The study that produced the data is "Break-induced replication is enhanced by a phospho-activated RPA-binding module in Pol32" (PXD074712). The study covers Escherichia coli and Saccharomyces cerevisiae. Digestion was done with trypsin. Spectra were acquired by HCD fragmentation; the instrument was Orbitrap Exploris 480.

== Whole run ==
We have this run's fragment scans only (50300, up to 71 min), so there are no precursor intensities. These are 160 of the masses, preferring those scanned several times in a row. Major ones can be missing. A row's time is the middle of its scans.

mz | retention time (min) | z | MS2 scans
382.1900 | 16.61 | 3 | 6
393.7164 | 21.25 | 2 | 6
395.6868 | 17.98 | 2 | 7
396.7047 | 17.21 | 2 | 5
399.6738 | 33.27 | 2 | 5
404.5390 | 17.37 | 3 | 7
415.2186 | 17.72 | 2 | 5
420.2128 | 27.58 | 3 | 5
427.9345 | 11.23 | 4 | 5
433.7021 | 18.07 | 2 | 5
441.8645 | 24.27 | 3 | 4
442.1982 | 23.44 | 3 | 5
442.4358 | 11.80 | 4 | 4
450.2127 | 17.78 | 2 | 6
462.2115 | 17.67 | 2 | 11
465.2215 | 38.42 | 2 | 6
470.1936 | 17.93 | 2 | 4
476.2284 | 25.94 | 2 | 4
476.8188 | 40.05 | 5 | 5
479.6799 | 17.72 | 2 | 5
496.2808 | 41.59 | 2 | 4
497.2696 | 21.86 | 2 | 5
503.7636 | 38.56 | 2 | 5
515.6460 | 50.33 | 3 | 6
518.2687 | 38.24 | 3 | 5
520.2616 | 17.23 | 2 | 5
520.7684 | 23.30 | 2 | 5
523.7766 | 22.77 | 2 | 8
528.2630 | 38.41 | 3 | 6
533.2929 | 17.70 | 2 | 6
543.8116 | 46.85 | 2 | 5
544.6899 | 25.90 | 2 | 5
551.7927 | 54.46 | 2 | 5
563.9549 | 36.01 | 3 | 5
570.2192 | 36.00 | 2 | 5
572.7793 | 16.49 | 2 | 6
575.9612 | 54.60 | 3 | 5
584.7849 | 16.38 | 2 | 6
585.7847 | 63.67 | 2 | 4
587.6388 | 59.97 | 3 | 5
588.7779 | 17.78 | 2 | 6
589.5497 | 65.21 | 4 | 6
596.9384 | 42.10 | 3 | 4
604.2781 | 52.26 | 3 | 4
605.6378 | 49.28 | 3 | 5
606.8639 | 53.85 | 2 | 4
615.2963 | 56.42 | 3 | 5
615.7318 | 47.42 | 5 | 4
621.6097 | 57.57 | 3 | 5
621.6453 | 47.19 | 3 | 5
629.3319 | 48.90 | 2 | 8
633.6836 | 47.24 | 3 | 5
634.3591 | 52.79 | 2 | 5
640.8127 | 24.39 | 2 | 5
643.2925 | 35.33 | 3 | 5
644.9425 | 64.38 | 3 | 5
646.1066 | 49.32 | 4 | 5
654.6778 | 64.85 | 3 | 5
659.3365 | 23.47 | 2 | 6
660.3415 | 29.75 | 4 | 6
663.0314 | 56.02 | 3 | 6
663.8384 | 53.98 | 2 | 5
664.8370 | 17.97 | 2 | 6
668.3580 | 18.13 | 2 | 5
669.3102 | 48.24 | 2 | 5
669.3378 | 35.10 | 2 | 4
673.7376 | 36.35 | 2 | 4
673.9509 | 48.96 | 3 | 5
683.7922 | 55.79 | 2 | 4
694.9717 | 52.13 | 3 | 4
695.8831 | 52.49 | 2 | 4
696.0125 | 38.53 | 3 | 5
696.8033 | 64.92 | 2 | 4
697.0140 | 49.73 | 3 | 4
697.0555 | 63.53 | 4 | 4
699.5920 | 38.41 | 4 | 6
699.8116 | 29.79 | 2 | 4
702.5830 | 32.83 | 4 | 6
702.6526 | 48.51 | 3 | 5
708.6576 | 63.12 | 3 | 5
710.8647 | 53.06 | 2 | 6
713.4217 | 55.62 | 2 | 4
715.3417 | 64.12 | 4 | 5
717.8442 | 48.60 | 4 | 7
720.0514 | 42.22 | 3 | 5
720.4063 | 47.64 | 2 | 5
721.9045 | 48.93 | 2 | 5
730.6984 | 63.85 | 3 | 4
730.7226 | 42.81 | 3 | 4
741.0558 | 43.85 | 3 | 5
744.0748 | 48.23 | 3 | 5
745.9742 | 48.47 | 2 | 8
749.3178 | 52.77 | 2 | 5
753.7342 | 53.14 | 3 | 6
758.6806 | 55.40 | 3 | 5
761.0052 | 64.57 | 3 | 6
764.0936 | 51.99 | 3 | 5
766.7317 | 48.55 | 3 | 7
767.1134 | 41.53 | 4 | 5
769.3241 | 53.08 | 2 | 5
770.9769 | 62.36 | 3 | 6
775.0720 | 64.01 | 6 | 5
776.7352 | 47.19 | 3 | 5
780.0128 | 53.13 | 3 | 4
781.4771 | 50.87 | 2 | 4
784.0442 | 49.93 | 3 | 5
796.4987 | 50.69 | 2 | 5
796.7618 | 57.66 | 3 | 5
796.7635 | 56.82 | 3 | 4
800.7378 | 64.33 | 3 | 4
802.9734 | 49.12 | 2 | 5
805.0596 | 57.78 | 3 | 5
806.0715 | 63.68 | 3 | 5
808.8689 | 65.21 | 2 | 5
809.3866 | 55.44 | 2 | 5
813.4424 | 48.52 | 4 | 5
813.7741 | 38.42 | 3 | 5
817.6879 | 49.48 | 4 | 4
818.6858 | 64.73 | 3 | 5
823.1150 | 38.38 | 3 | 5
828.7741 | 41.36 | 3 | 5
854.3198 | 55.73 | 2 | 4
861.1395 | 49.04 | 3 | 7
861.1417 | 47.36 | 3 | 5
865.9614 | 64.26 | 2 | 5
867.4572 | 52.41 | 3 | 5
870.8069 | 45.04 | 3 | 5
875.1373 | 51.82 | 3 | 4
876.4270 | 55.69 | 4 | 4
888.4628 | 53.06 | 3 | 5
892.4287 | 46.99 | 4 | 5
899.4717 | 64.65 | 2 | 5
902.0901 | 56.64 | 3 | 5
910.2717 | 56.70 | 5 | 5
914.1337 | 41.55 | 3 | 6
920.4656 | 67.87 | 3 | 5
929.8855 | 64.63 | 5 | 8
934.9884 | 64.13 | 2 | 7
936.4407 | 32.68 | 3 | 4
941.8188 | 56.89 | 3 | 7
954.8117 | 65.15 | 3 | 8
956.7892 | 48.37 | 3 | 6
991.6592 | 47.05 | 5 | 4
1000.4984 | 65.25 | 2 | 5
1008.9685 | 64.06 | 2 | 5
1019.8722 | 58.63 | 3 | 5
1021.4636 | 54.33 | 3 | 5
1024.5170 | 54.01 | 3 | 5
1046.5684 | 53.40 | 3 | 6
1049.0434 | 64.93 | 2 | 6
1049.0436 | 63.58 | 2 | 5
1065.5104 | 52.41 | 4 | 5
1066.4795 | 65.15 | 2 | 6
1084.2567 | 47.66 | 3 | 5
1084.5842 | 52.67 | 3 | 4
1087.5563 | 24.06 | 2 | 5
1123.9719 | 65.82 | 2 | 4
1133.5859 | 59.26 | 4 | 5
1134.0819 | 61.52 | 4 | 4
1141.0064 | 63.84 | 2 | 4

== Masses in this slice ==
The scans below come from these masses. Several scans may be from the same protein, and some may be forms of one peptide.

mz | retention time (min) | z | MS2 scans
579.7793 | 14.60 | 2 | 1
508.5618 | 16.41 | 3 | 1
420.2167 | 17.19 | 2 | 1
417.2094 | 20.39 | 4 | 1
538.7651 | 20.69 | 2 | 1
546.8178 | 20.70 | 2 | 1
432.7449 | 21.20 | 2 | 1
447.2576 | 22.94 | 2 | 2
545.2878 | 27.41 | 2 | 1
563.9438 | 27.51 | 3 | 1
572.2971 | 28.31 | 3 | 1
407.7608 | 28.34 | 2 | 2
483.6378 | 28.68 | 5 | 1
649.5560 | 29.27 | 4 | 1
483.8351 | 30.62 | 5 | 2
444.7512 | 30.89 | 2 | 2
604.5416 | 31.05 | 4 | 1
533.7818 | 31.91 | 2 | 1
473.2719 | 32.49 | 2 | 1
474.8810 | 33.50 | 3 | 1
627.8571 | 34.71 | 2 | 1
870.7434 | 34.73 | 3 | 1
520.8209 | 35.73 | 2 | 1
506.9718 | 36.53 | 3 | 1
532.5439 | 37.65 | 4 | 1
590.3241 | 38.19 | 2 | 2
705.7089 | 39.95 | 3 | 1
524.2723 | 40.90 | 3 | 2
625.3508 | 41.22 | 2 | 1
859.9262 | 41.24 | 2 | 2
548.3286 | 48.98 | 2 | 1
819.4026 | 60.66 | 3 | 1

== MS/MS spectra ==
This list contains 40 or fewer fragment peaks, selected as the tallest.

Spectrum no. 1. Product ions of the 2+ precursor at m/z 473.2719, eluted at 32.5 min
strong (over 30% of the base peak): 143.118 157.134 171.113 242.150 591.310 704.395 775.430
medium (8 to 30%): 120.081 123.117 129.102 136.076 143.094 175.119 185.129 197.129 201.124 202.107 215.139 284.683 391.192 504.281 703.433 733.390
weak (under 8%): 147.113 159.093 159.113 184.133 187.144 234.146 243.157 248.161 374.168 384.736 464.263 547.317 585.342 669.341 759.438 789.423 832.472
Peak labels:
143.118: a2
157.134: int. LA-CO
171.113: b2
175.119: y1
185.129: int. LA
187.144: int. LT-CO
197.129: int. LT-H2O
201.124: int. IS
215.139: int. LT
242.150: b3
374.168: y3-NH3
391.192: y3
464.263: parent-H2O(2+)
504.281: y4
591.310: y5
704.395: y6
775.430: y7
Proposed peptide: GLAISLTDR
Estimated confidence: 0.99
Also possible: -

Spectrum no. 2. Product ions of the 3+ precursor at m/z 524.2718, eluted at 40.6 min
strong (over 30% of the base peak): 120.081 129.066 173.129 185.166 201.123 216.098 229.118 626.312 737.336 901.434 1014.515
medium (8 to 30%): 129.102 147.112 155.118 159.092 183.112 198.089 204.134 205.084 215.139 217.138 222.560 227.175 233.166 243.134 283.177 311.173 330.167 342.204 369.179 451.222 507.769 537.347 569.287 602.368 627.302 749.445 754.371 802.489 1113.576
Peak labels: -
Proposed peptide: unknown

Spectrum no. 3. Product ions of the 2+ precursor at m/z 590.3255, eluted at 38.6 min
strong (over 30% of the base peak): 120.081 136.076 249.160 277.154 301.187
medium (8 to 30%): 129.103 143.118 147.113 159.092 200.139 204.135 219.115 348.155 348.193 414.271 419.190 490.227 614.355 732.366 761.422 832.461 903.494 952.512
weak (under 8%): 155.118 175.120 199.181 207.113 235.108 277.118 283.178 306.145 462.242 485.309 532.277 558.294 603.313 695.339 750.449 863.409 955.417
Peak labels:
120.081: Imm-F
129.103: y1-H2O
136.076: Imm-Y
147.113: y1
204.135: y2
207.113: int. YA-CO
219.115: int. AF
235.108: int. YA
249.160: a2
277.118: int. FE
277.154: b2
283.178: y3-H2O
301.187: y3
306.145: int. YAA
348.155: int. AFE
348.193: b3
414.271: y4
419.190: int. AAFE
485.309: y5
614.355: y6
695.339: b6
761.422: y7
832.461: y8
903.494: y9
Proposed peptide: LYAAFEALPGK
Estimated confidence: 0.99
Also possible: -

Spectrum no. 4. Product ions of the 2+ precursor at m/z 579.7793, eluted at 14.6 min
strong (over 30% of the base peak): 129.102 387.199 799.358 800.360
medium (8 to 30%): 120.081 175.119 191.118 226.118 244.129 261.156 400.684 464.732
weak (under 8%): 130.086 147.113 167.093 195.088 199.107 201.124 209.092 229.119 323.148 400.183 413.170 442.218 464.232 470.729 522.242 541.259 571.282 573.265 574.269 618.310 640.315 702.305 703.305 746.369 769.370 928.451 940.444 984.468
Peak labels:
120.081: Imm-F
129.102: y1-H2O
130.086: y1-NH3
147.113: y1
191.118: a2
244.129: y2-NH3
261.156: y2
442.218: y7(2+)
470.729: y8(2+)
618.310: y5
640.315: b6
746.369: y6
769.370: b7
940.444: y8
Proposed peptide: AFGHQVEENK
Estimated confidence: 0.99
Also possible: -

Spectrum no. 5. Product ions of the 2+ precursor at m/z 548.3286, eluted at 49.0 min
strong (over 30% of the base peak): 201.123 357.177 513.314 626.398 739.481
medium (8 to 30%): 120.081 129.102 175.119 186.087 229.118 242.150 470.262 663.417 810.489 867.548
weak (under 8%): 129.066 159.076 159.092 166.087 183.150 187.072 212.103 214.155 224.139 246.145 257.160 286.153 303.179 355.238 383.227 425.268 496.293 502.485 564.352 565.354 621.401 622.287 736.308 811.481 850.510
Peak labels:
129.066: int. AG
175.119: y1
201.123: a2
214.155: int. LQ-CO
229.118: b2
242.150: int. LQ
257.160: y5(2+)
286.153: y3-NH3
303.179: y3
357.177: b3
470.262: b4
496.293: y5-NH3
513.314: y5
626.398: y6
739.481: y7
850.510: y8-NH3
867.548: y8
Proposed peptide: DLQLLPIAGR
Estimated confidence: 0.99
Also possible: -

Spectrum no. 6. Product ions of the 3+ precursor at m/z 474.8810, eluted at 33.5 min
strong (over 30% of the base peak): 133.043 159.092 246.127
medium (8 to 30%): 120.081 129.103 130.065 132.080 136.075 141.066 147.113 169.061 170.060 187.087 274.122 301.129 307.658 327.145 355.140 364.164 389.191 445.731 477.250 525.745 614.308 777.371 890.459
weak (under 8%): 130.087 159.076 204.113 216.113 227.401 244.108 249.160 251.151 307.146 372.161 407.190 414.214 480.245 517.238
Peak labels:
129.103: y1-H2O
130.087: y1-NH3
133.043: Imm-C(cam)
136.075: Imm-Y
147.113: y1
159.076: a2
159.092: Imm-W
169.061: b2-H2O
216.113: int. GW-CO
244.108: int. GW
246.127: int. C[Carbamidomethyl]L-CO
251.151: int. HL
274.122: int. C[Carbamidomethyl]L
301.129: int. YH
307.146: y2
307.658: y5(2+)
355.140: b3-H2O
364.164: y3
389.191: y6(2+)
414.214: int. LYH
445.731: y7(2+)
477.250: y4
517.238: y8-NH3(2+)
525.745: y8(2+)
614.308: y5
777.371: y6
890.459: y7
Proposed peptide: EGWC[Carbamidomethyl]LYHLGC[Carbamidomethyl]K
Estimated confidence: 0.99
Also possible: -

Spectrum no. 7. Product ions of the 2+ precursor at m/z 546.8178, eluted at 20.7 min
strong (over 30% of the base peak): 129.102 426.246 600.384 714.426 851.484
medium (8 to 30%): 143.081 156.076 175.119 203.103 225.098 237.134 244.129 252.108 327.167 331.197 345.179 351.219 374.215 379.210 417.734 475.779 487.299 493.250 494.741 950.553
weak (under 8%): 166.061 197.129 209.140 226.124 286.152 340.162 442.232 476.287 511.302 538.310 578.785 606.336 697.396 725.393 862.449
Peak labels:
143.081: b2
175.119: y1
209.140: int. VH-CO
237.134: int. VH
252.108: int. HN
286.152: y2-NH3
374.215: y3
379.210: b4
417.734: y7-NH3(2+)
426.246: y7(2+)
475.779: y8(2+)
487.299: y4
493.250: b5
511.302: y9(2+)
600.384: y5
606.336: b6
697.396: y6-NH3
714.426: y6
851.484: y7
950.553: y8
Proposed peptide: AAVHNLLAQR
Estimated confidence: 0.99
Also possible: -

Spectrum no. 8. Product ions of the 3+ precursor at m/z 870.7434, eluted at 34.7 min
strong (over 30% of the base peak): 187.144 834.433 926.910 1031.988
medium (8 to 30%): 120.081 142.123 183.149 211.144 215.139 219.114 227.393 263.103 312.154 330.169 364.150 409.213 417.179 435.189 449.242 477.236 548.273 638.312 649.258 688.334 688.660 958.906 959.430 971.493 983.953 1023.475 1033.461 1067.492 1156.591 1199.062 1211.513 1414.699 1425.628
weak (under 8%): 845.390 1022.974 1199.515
Peak labels:
120.081: Imm-F
183.149: int. PL-CO
187.144: a2
211.144: int. PL
215.139: b2
219.114: int. FA
263.103: int. DF
312.154: b3-H2O
330.169: b3
364.150: int. TDF
409.213: y3
435.189: int. TDFA
449.242: a4
477.236: b4
548.273: b5
638.312: y5
688.334: int. PVTQFD
834.433: y7
845.390: y14(2+)
926.910: y15(2+)
971.493: y8
1022.974: y17-H2O(2+)
1023.475: y17-NH3(2+)
1031.988: y17(2+)
1067.492: y18(2+)
1156.591: y10
1414.699: y12
Proposed peptide: ITDFAPLYC[Carbamidomethyl]DEEGKHPVTQFDK
Estimated confidence: 0.99
Also possible: -

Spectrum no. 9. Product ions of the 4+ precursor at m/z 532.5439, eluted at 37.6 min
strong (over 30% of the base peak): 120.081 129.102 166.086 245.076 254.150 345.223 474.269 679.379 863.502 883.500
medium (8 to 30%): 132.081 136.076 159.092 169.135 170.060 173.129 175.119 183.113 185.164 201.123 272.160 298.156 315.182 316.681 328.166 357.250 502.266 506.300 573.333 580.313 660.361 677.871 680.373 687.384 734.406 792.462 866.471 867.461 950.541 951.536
Peak labels:
120.081: Imm-F
159.092: Imm-W
175.119: y1
245.076: int. DE
298.156: b2-NH3
315.182: b2
345.223: y3
474.269: y4
506.300: y9(2+)
573.333: y5
660.361: b5
677.871: y12(2+)
687.384: y6
734.406: y13(2+)
866.471: y8-NH3
883.500: y8
Proposed peptide: WKPTFIDEVKPVNVEAVR
Estimated confidence: 0.99
Also possible: -

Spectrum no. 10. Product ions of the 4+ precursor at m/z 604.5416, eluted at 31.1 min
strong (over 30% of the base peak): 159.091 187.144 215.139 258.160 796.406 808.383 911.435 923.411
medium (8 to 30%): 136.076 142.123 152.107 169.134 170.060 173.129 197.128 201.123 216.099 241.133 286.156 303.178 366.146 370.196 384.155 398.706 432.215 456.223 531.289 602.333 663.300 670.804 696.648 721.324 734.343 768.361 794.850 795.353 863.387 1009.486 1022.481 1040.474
Peak labels:
136.076: Imm-Y
187.144: a2
197.128: b2-H2O
215.139: b2
216.099: int. TN
303.178: y2
370.196: y6(2+)
398.706: y7(2+)
432.215: y3
456.223: y8(2+)
531.289: y4
602.333: y5
670.804: y11(2+)
696.648: y17(3+)
721.324: y12(2+)
734.343: y18(3+)
794.850: y13(2+)
795.353: y13(2+) isotope
796.406: y7
863.387: y14(2+)
911.435: y8
1040.474: y9
Proposed peptide: LTLTNFHFTHYEN[Deamidated]GHAVEQR
Estimated confidence: 0.99
Also possible: -

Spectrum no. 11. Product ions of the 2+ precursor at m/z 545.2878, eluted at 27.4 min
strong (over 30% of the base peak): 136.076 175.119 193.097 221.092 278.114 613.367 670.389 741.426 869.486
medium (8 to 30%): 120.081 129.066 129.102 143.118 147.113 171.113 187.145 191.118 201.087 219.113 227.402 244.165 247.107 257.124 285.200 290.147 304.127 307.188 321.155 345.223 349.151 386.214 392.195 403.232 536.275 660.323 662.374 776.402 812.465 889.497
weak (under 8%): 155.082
Peak labels:
129.066: int. GA
136.076: Imm-Y
155.082: int. GP
175.119: y1
193.097: a2
221.092: b2
257.124: int. GAAG
278.114: b3
290.147: y2
307.188: y5(2+)
321.155: a4
349.151: b4
403.232: y3
613.367: y5
670.389: y6
741.426: y7
812.465: y8
869.486: y9
Proposed peptide: GYGAAGPIIDR
Estimated confidence: 0.99
Also possible: -

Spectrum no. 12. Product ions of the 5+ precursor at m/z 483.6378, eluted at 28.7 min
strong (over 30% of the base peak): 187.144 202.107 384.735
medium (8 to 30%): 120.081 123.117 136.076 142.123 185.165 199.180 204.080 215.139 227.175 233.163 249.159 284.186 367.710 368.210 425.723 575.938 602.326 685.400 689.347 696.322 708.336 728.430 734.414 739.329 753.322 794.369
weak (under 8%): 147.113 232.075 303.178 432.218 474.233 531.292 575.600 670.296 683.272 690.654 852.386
Compared with scan 10, the neutral mass is about 0.98 Da lighter. Recurring here: that scan's b2, y2, y3, y4 and y5. Shifted by that mass, divided by the ion's charge: that scan's y13(2+) to 794.369, y17(3+) to 696.322.
Peak labels:
120.081: Imm-F
136.076: Imm-Y
187.144: a2
215.139: b2
303.178: y2
432.218: y3
531.292: y4
575.600: y14(3+)
575.938: y14(3+) isotope
602.326: y5
696.322: y17(3+)
794.369: y13(2+)
Proposed peptide: LTLTNFHFTHYENGHAVEQR
Estimated confidence: 0.90
Also possible: -

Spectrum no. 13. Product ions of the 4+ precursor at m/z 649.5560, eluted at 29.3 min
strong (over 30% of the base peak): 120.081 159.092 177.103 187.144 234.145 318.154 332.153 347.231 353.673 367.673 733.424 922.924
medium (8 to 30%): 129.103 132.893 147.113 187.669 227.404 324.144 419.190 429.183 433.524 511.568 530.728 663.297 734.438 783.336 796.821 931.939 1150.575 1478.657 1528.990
Peak labels:
120.081: Imm-F
129.103: y1-H2O
147.113: y1
159.092: Imm-W
177.103: a2
234.145: y2
324.144: b3-H2O
332.153: b6(2+)
347.231: y3
367.673: b7(2+)
429.183: b4
433.524: b12(3+)
511.568: b14(3+)
530.728: b10(2+)
663.297: b6
733.424: y6
922.924: y16-NH3(2+)
1150.575: y10
Proposed peptide: GFHSPHAPDNHTFSSNESLWISK
Estimated confidence: 0.99
Also possible: -

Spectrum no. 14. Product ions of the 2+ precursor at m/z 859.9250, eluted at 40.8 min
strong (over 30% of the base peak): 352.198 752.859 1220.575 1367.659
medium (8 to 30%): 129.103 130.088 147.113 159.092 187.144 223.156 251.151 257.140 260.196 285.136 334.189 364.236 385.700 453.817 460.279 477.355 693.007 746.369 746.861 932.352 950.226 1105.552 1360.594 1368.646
Peak labels:
129.103: y1-H2O
130.088: y1-NH3
147.113: y1
187.144: a2
223.156: int. LH-CO
251.151: int. LH
257.140: int. HF-CO
260.196: y2
285.136: int. HF
334.189: b3-H2O
352.198: b3
460.279: y4
752.859: y13(2+)
1105.552: y10
1220.575: y11
1367.659: y12
Proposed peptide: TLHFN[Deamidated]GEQSMIEALK
Estimated confidence: 0.98
Also possible: -

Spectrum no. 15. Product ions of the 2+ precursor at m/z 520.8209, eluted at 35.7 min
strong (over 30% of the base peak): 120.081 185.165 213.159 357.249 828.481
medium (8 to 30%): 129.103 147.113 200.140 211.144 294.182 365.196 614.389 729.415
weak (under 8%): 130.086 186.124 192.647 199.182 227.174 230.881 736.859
Peak labels:
129.103: y1-H2O
130.086: y1-NH3
147.113: y1
185.165: a2
211.144: int. IP
213.159: b2
357.249: y3
614.389: y6
729.415: y7
828.481: y8
Proposed peptide: LVVDGSIPLK
Estimated confidence: 0.99
Also possible: -

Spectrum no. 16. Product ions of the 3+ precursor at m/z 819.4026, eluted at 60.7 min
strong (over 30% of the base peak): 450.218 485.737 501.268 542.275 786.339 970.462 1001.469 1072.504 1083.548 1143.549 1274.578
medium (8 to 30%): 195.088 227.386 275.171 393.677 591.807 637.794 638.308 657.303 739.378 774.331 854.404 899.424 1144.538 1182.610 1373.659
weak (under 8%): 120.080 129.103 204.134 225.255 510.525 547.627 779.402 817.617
Peak labels:
120.080: Imm-F
129.103: y1-H2O
195.088: b2
204.134: y2
275.171: y3
393.677: b7(2+)
450.218: b8(2+)
485.737: b9(2+)
501.268: y5
542.275: b5
591.807: b11(2+)
637.794: y12(2+)
657.303: b6
739.378: y7
779.402: y15(2+)
786.339: b7
854.404: y8
899.424: b8
970.462: b9
1001.469: y9
1072.504: y10
1083.548: b10
1143.549: y11
1182.610: b11
1274.578: y12
1373.659: y13
Proposed peptide: HGFTVDELALVMAAFDTHPEAGK
Estimated confidence: 0.99
Also possible: -

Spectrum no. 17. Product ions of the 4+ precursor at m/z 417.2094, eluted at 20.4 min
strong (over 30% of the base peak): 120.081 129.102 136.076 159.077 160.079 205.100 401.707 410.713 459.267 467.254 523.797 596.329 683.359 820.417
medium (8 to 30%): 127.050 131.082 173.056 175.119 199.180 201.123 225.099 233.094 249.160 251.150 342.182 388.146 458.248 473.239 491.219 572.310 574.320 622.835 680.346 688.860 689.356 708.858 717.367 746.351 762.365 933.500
Peak labels:
131.082: int. TG-CO
159.077: int. TG
173.056: int. GD
175.119: y1
205.100: a2
225.099: int. HS
233.094: b2
251.150: int. IH
342.182: y6(2+)
388.146: int. TGDN
401.707: y7-H2O(2+)
410.713: y7(2+)
458.248: y8-H2O(2+)
459.267: y4
467.254: y8(2+)
523.797: y9(2+)
574.320: y10(2+)
596.329: y5
622.835: y11-NH3(2+)
680.346: y12-NH3(2+)
683.359: y6
688.860: y12(2+)
689.356: y12(2+) isotope
708.858: y13-NH3(2+)
717.367: y13(2+)
746.351: b14(2+)
820.417: y7
933.500: y8
Proposed peptide: MTGDNTLIHSHGINR
Estimated confidence: 0.99
Also possible: -

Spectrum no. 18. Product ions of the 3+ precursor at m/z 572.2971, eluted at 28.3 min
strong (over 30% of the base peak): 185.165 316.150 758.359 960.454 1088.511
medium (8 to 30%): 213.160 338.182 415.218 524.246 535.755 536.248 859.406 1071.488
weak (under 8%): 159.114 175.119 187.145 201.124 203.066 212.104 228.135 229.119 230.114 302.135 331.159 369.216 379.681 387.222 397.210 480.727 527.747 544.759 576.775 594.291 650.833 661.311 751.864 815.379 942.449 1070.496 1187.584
Peak labels:
175.119: y1
185.165: a2
201.124: int. DL-CO
203.066: int. SD
212.104: int. QT-H2O
213.160: b2
228.135: int. VQ
229.119: int. DL
230.114: int. QT
302.135: int. VSD
316.150: int. SDL
331.159: y5(2+)
338.182: y2
379.681: y6(2+)
387.222: a4
397.210: b4-H2O
415.218: b4
480.727: y8(2+)
524.246: y4
535.755: y9-H2O(2+)
536.248: y9-NH3(2+)
544.759: y9(2+)
594.291: y10(2+)
650.833: y11(2+)
661.311: y5
751.864: y13(2+)
758.359: y6
859.406: y7
942.449: y8-H2O
960.454: y8
1070.496: y9-H2O
1071.488: y9-NH3
1088.511: y9
1187.584: y10
Proposed peptide: LVSDLVQTTPHGEYR
Estimated confidence: 0.99
Also possible: -

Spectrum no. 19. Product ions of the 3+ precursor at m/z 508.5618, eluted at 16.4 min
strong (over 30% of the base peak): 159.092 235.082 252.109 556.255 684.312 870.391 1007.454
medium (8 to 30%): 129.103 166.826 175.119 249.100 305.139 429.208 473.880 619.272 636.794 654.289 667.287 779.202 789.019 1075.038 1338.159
Peak labels:
159.092: Imm-W
175.119: y1
235.082: b2-NH3
252.109: b2
556.255: y4
636.794: y9(2+)
654.289: b5
667.287: y5-NH3
684.312: y5
870.391: y6
1007.454: y7
Proposed peptide: NHHQHWQSMYR
Estimated confidence: 0.99
Also possible: -

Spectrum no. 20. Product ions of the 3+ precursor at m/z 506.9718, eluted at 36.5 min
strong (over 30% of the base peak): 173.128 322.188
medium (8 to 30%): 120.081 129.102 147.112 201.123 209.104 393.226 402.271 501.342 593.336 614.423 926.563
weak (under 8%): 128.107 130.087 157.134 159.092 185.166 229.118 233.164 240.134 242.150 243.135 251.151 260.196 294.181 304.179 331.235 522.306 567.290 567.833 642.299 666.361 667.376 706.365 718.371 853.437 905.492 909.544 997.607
Peak labels:
129.102: y1-H2O
130.087: y1-NH3
147.112: y1
173.128: a2
201.123: b2
209.104: int. HA
242.150: int. QI
251.151: int. LH
260.196: y2
322.188: int. ALH
331.235: y3
393.226: int. ALHA
402.271: y4
501.342: y5
522.306: b5
567.833: y11(2+)
593.336: b6
614.423: y6
905.492: b9
909.544: y9-NH3
926.563: y9
997.607: y10
Proposed peptide: SLALHAPSQIVAAIK
Estimated confidence: 0.99
Also possible: -

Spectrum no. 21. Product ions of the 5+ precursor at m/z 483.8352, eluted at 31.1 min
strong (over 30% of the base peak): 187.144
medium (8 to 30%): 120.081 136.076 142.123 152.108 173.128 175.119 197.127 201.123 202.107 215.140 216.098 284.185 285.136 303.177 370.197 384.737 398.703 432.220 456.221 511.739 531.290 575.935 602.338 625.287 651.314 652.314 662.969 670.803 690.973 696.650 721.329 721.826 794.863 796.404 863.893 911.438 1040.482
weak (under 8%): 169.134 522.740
The same neutral mass as scan 10, in a different charge state and at about the same time. Recurring here: scan 10's y7(2+), y8, y8(2+), y9, y11(2+), y12(2+), y13(2+) and y17(3+).
Peak labels:
120.081: Imm-F
136.076: Imm-Y
175.119: y1
187.144: a2
197.127: b2-H2O
215.140: b2
216.098: int. TN
285.136: int. FH
303.177: y2
370.197: y6(2+)
398.703: y7(2+)
432.220: y3
456.221: y8(2+)
511.739: y9-H2O(2+)
531.290: y4
575.935: y14(3+)
662.969: y16(3+)
670.803: y11(2+)
696.650: y17(3+)
721.329: y12(2+)
721.826: y12(2+) isotope
794.863: y13(2+)
796.404: y7
911.438: y8
1040.482: y9
Proposed peptide: LTLTNFHFTHYEN[Deamidated]GHAVEQR
Estimated confidence: 0.99
Also possible: -

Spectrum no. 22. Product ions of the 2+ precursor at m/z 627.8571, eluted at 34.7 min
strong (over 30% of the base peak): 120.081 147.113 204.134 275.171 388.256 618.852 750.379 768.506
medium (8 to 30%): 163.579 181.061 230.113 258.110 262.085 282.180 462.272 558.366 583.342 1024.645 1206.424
Peak labels:
147.113: y1
204.134: y2
230.113: a2
258.110: b2
275.171: y3
282.180: int. PLA
388.256: y4
558.366: y6
618.852: parent-H2O(2+)
750.379: b7-H2O
768.506: y8
Proposed peptide: QEQTPLAVIAGK
Estimated confidence: 0.99
Also possible: -

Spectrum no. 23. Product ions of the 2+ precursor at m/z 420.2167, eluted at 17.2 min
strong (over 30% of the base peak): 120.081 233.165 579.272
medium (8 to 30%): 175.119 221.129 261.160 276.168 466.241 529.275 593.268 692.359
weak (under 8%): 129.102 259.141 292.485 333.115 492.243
Peak labels:
120.081: Imm-F
175.119: y1
233.165: a2
259.141: y2-NH3
261.160: b2
276.168: y2
492.243: y4
579.272: y5
692.359: y6
Proposed peptide: FISSETR
Estimated confidence: 0.99
Also possible: -

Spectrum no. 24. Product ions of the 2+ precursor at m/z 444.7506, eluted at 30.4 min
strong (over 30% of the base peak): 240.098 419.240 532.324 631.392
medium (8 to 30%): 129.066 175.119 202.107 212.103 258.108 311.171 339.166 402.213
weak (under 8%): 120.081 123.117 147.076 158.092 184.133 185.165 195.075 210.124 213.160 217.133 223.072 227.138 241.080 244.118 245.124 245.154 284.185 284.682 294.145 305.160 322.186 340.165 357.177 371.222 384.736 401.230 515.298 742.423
Peak labels:
120.081: Imm-F
158.092: y1-NH3
175.119: y1
185.165: int. VI-CO
213.160: int. VI
240.098: b2-H2O
241.080: b2-NH3
258.108: b2
305.160: y2-NH3
322.186: y2
339.166: b3-H2O
357.177: b3
401.230: y3-H2O
402.213: y3-NH3
419.240: y3
515.298: y4-NH3
532.324: y4
631.392: y5
742.423: y6-NH3
Proposed peptide: EQVIPFR
Estimated confidence: 0.99
Also possible: -

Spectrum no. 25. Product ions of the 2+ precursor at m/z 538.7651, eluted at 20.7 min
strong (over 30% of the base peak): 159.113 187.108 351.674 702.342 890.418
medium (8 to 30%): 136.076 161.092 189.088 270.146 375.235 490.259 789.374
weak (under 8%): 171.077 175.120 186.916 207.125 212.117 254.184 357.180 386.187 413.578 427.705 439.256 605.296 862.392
Peak labels:
159.113: a2
161.092: int. TS-CO
171.077: int. TS-H2O
175.120: y1
187.108: b2
189.088: int. TS
270.146: b3-H2O
351.674: y6(2+)
357.180: b4-H2O
375.235: y3
386.187: y7-H2O(2+)
490.259: y4
605.296: y5
702.342: y6
789.374: y7
890.418: y8
Proposed peptide: SVTSPDDSLR
Estimated confidence: 0.99
Also possible: -

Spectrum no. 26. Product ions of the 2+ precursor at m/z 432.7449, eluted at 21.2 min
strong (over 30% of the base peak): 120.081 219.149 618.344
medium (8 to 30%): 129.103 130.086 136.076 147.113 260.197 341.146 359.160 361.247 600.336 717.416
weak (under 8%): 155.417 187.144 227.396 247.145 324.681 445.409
Peak labels:
120.081: Imm-F
129.103: y1-H2O
130.086: y1-NH3
147.113: y1
219.149: a2
247.145: b2
260.197: y2
341.146: int. EQT-H2O
359.160: int. EQT
361.247: y3
600.336: y5-H2O
618.344: y5
717.416: y6
Proposed peptide: FVEQTLK
Estimated confidence: 0.99
Also possible: -

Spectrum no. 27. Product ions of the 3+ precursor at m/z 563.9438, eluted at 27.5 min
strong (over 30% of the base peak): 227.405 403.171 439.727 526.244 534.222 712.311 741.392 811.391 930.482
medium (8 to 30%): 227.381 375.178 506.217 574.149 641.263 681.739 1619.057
Peak labels:
439.727: b7(2+)
526.244: y4
641.263: y5
712.311: y6
741.392: b6
811.391: y7
Proposed peptide: RDQVIEHVADMYGR with an M+1 precursor
Estimated confidence: 0.90
Also possible: -

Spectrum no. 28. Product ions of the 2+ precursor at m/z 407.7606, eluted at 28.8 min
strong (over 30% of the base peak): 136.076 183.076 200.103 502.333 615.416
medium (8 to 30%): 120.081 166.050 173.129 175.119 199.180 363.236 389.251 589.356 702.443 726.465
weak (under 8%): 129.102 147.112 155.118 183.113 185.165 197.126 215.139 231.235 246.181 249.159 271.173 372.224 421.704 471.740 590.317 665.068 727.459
Peak labels:
175.119: y1
183.076: b2-NH3
200.103: b2
215.139: int. IT
271.173: y2-NH3
363.236: y6-H2O(2+)
372.224: y3-NH3
389.251: y3
502.333: y4
615.416: y5
Proposed peptide: AQLITLR
Estimated confidence: 0.75
Also possible: -

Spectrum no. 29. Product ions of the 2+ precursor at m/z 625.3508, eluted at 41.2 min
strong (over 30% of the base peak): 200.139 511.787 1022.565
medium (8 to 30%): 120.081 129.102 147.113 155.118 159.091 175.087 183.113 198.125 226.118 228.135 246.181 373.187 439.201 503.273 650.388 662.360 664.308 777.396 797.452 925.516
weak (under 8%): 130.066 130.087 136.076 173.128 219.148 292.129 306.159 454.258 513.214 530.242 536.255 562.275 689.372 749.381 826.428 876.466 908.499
Peak labels:
120.081: Imm-F
129.102: y1-H2O
130.087: y1-NH3
136.076: Imm-Y
147.113: y1
198.125: int. PQ-CO
200.139: a2
226.118: int. PQ
228.135: b2
246.181: y2
292.129: int. YQ
373.187: int. PQF
439.201: int. QFY
503.273: y8-NH3(2+)
511.787: y8(2+)
650.388: y5
664.308: int. PQFYQ
777.396: int. PQFYQI
797.452: y6
925.516: y7
1022.565: y8
Proposed peptide: NLPQFYQIVK
Estimated confidence: 0.99
Also possible: -

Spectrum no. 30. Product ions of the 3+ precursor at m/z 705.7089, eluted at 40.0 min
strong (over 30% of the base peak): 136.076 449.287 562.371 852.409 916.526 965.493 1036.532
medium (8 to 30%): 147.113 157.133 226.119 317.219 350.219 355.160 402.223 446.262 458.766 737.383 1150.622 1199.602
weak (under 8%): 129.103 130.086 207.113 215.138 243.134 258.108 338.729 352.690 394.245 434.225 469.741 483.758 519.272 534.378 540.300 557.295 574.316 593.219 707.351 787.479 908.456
Peak labels:
129.103: y1-H2O
130.086: y1-NH3
136.076: Imm-Y
147.113: y1
226.119: int. PQ
258.108: int. QE
317.219: y3
350.219: b3
355.160: int. PQE
394.245: b7(2+)
446.262: y4
449.287: b4
458.766: b8(2+)
534.378: a5
540.300: b9(2+)
557.295: y5-NH3
562.371: b5
574.316: y5
737.383: y6
787.479: b7
852.409: y7
916.526: b8
965.493: y8
1036.532: y9
1150.622: b10
1199.602: y10
Proposed peptide: VLHVIPQEYAIDYQEGIK
Estimated confidence: 0.99
Also possible: -

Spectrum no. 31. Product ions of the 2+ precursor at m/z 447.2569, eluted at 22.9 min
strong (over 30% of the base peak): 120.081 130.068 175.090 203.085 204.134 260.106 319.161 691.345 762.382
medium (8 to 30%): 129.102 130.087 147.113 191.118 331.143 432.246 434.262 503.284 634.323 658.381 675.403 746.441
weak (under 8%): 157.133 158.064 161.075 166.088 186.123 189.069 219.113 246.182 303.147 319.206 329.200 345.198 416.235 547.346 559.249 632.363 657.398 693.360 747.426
Peak labels:
120.081: Imm-F
129.102: y1-H2O
130.087: y1-NH3
147.113: y1
191.118: a2
219.113: b2
246.182: y2
329.200: y6-H2O(2+)
434.262: y4
547.346: y5
657.398: y6-H2O
658.381: y6-NH3
675.403: y6
746.441: y7
Proposed peptide: FAQLSTVK
Estimated confidence: 0.99
Also possible: -

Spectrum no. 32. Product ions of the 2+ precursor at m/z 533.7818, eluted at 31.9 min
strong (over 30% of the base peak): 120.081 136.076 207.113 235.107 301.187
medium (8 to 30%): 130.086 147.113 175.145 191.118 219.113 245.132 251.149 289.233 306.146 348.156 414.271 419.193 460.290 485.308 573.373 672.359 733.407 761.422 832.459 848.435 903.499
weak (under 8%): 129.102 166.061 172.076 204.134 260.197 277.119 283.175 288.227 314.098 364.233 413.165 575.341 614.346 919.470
Compared with scan 3, the neutral mass is about 113.09 Da lighter. Shared peaks include that scan's y2, y3, y4, y5, y6, y7, y8 and y9. Moved by the same mass: that scan's b3 to 235.107 (b2 here).
Peak labels:
120.081: Imm-F
129.102: y1-H2O
130.086: y1-NH3
136.076: Imm-Y
147.113: y1
191.118: int. AF-CO
204.134: y2
207.113: a2
219.113: int. AF
235.107: b2
277.119: int. FE
283.175: y3-H2O
301.187: y3
306.146: b3
348.156: int. AFE
414.271: y4
419.193: int. AAFE
485.308: y5
614.346: y6
761.422: y7
832.459: y8
903.499: y9
Proposed peptide: YAAFEALPGK
Estimated confidence: 0.99
Also possible: -

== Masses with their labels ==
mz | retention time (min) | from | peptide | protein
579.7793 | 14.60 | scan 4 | AFGHQVEENK | hybO
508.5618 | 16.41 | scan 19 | NHHQHWQSMYR | nhoA
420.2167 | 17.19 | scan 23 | FISSETR | UBA1
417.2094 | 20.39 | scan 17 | MTGDNTLIHSHGINR | hybO
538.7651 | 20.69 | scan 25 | SVTSPDDSLR | hflK
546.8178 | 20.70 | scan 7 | AAVHNLLAQR | lacI
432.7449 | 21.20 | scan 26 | FVEQTLK | UBA1
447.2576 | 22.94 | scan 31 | FAQLSTVK | yieE
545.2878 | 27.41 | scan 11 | GYGAAGPIIDR | dnaE
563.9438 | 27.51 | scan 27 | RDQVIEHVADMYGR with an M+1 precursor | dnaE
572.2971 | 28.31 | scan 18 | LVSDLVQTTPHGEYR | nhoA
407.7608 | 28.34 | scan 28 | AQLITLR (uncertain) | yieE, if the peptide is right
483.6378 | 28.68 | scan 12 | LTLTNFHFTHYENGHAVEQR | nhoA
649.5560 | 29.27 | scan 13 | GFHSPHAPDNHTFSSNESLWISK | yieE
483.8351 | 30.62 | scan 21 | LTLTNFHFTHYEN[Deamidated]GHAVEQR | nhoA
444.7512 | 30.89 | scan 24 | EQVIPFR | cyaA
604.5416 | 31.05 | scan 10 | LTLTNFHFTHYEN[Deamidated]GHAVEQR | nhoA
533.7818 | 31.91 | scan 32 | YAAFEALPGK | cyaA
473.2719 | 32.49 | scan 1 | GLAISLTDR | dnaE
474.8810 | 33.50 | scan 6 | EGWC[Carbamidomethyl]LYHLGC[Carbamidomethyl]K | hybO
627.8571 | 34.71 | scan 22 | QEQTPLAVIAGK | acnA
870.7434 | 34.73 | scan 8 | ITDFAPLYC[Carbamidomethyl]DEEGKHPVTQFDK | dnaE
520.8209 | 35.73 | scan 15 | LVVDGSIPLK | hybO
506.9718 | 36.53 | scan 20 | SLALHAPSQIVAAIK | lacI
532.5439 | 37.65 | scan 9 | WKPTFIDEVKPVNVEAVR | hflK
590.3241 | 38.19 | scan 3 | LYAAFEALPGK | cyaA
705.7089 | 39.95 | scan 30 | VLHVIPQEYAIDYQEGIK | ftsA
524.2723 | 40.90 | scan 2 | not assigned | -
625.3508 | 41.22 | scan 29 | NLPQFYQIVK | cyaA
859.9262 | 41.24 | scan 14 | TLHFN[Deamidated]GEQSMIEALK | cyaA
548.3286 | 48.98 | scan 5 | DLQLLPIAGR | yieE
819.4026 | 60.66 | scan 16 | HGFTVDELALVMAAFDTHPEAGK | nhoA

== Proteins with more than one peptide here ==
- Scans 1, 8, 11 and 27: 4 peptides of DNA polymerase III subunit alpha (dnaE, P10443). These scans cover residues 108-118, 411-424, 522-543 and 1083-1091 of its 1160 residues.
- Scans 3, 14, 24, 29 and 32: 5 peptides of Adenylate cyclase (cyaA, Q8XAP1). These scans cover residues 422-432, 607-621, 804-813 and 818-824 of its 848 residues.
- Scans 4, 6, 15 and 17: 4 peptides of Hydrogenase-2 small chain (hybO, P69743). These scans cover residues 1-15, 93-102, 115-124 and 254-264 of its 372 residues.
- Scans 5, 13 and 31: 3 peptides of Uncharacterized protein YieE (yieE, P0ADM8). These scans cover residues 111-133, 165-174 and 237-244 of its 249 residues. Scan 28 may belong here too.
- Scans 7 and 20: 2 peptides of Lactose operon repressor (lacI, P03023). These scans cover residues 70-84 and 109-118 of its 360 residues.
- Scans 9 and 25: 2 peptides of Protein HflK (hflK, P0ABC8). These scans cover residues 124-141 and 176-185 of its 419 residues.
- Scans 10, 12, 16, 18, 19 and 21: 4 peptides of Arylamine N-acetyltransferase (nhoA, P77567). These scans cover residues 136-150, 163-173, 215-234 and 259-281 of its 281 residues.
- Scans 23 and 26: 2 peptides of Ubiquitin-activating enzyme E1 1 (UBA1, P22515, Saccharomyces cerevisiae). These scans cover residues 151-157 and 640-646 of its 1024 residues.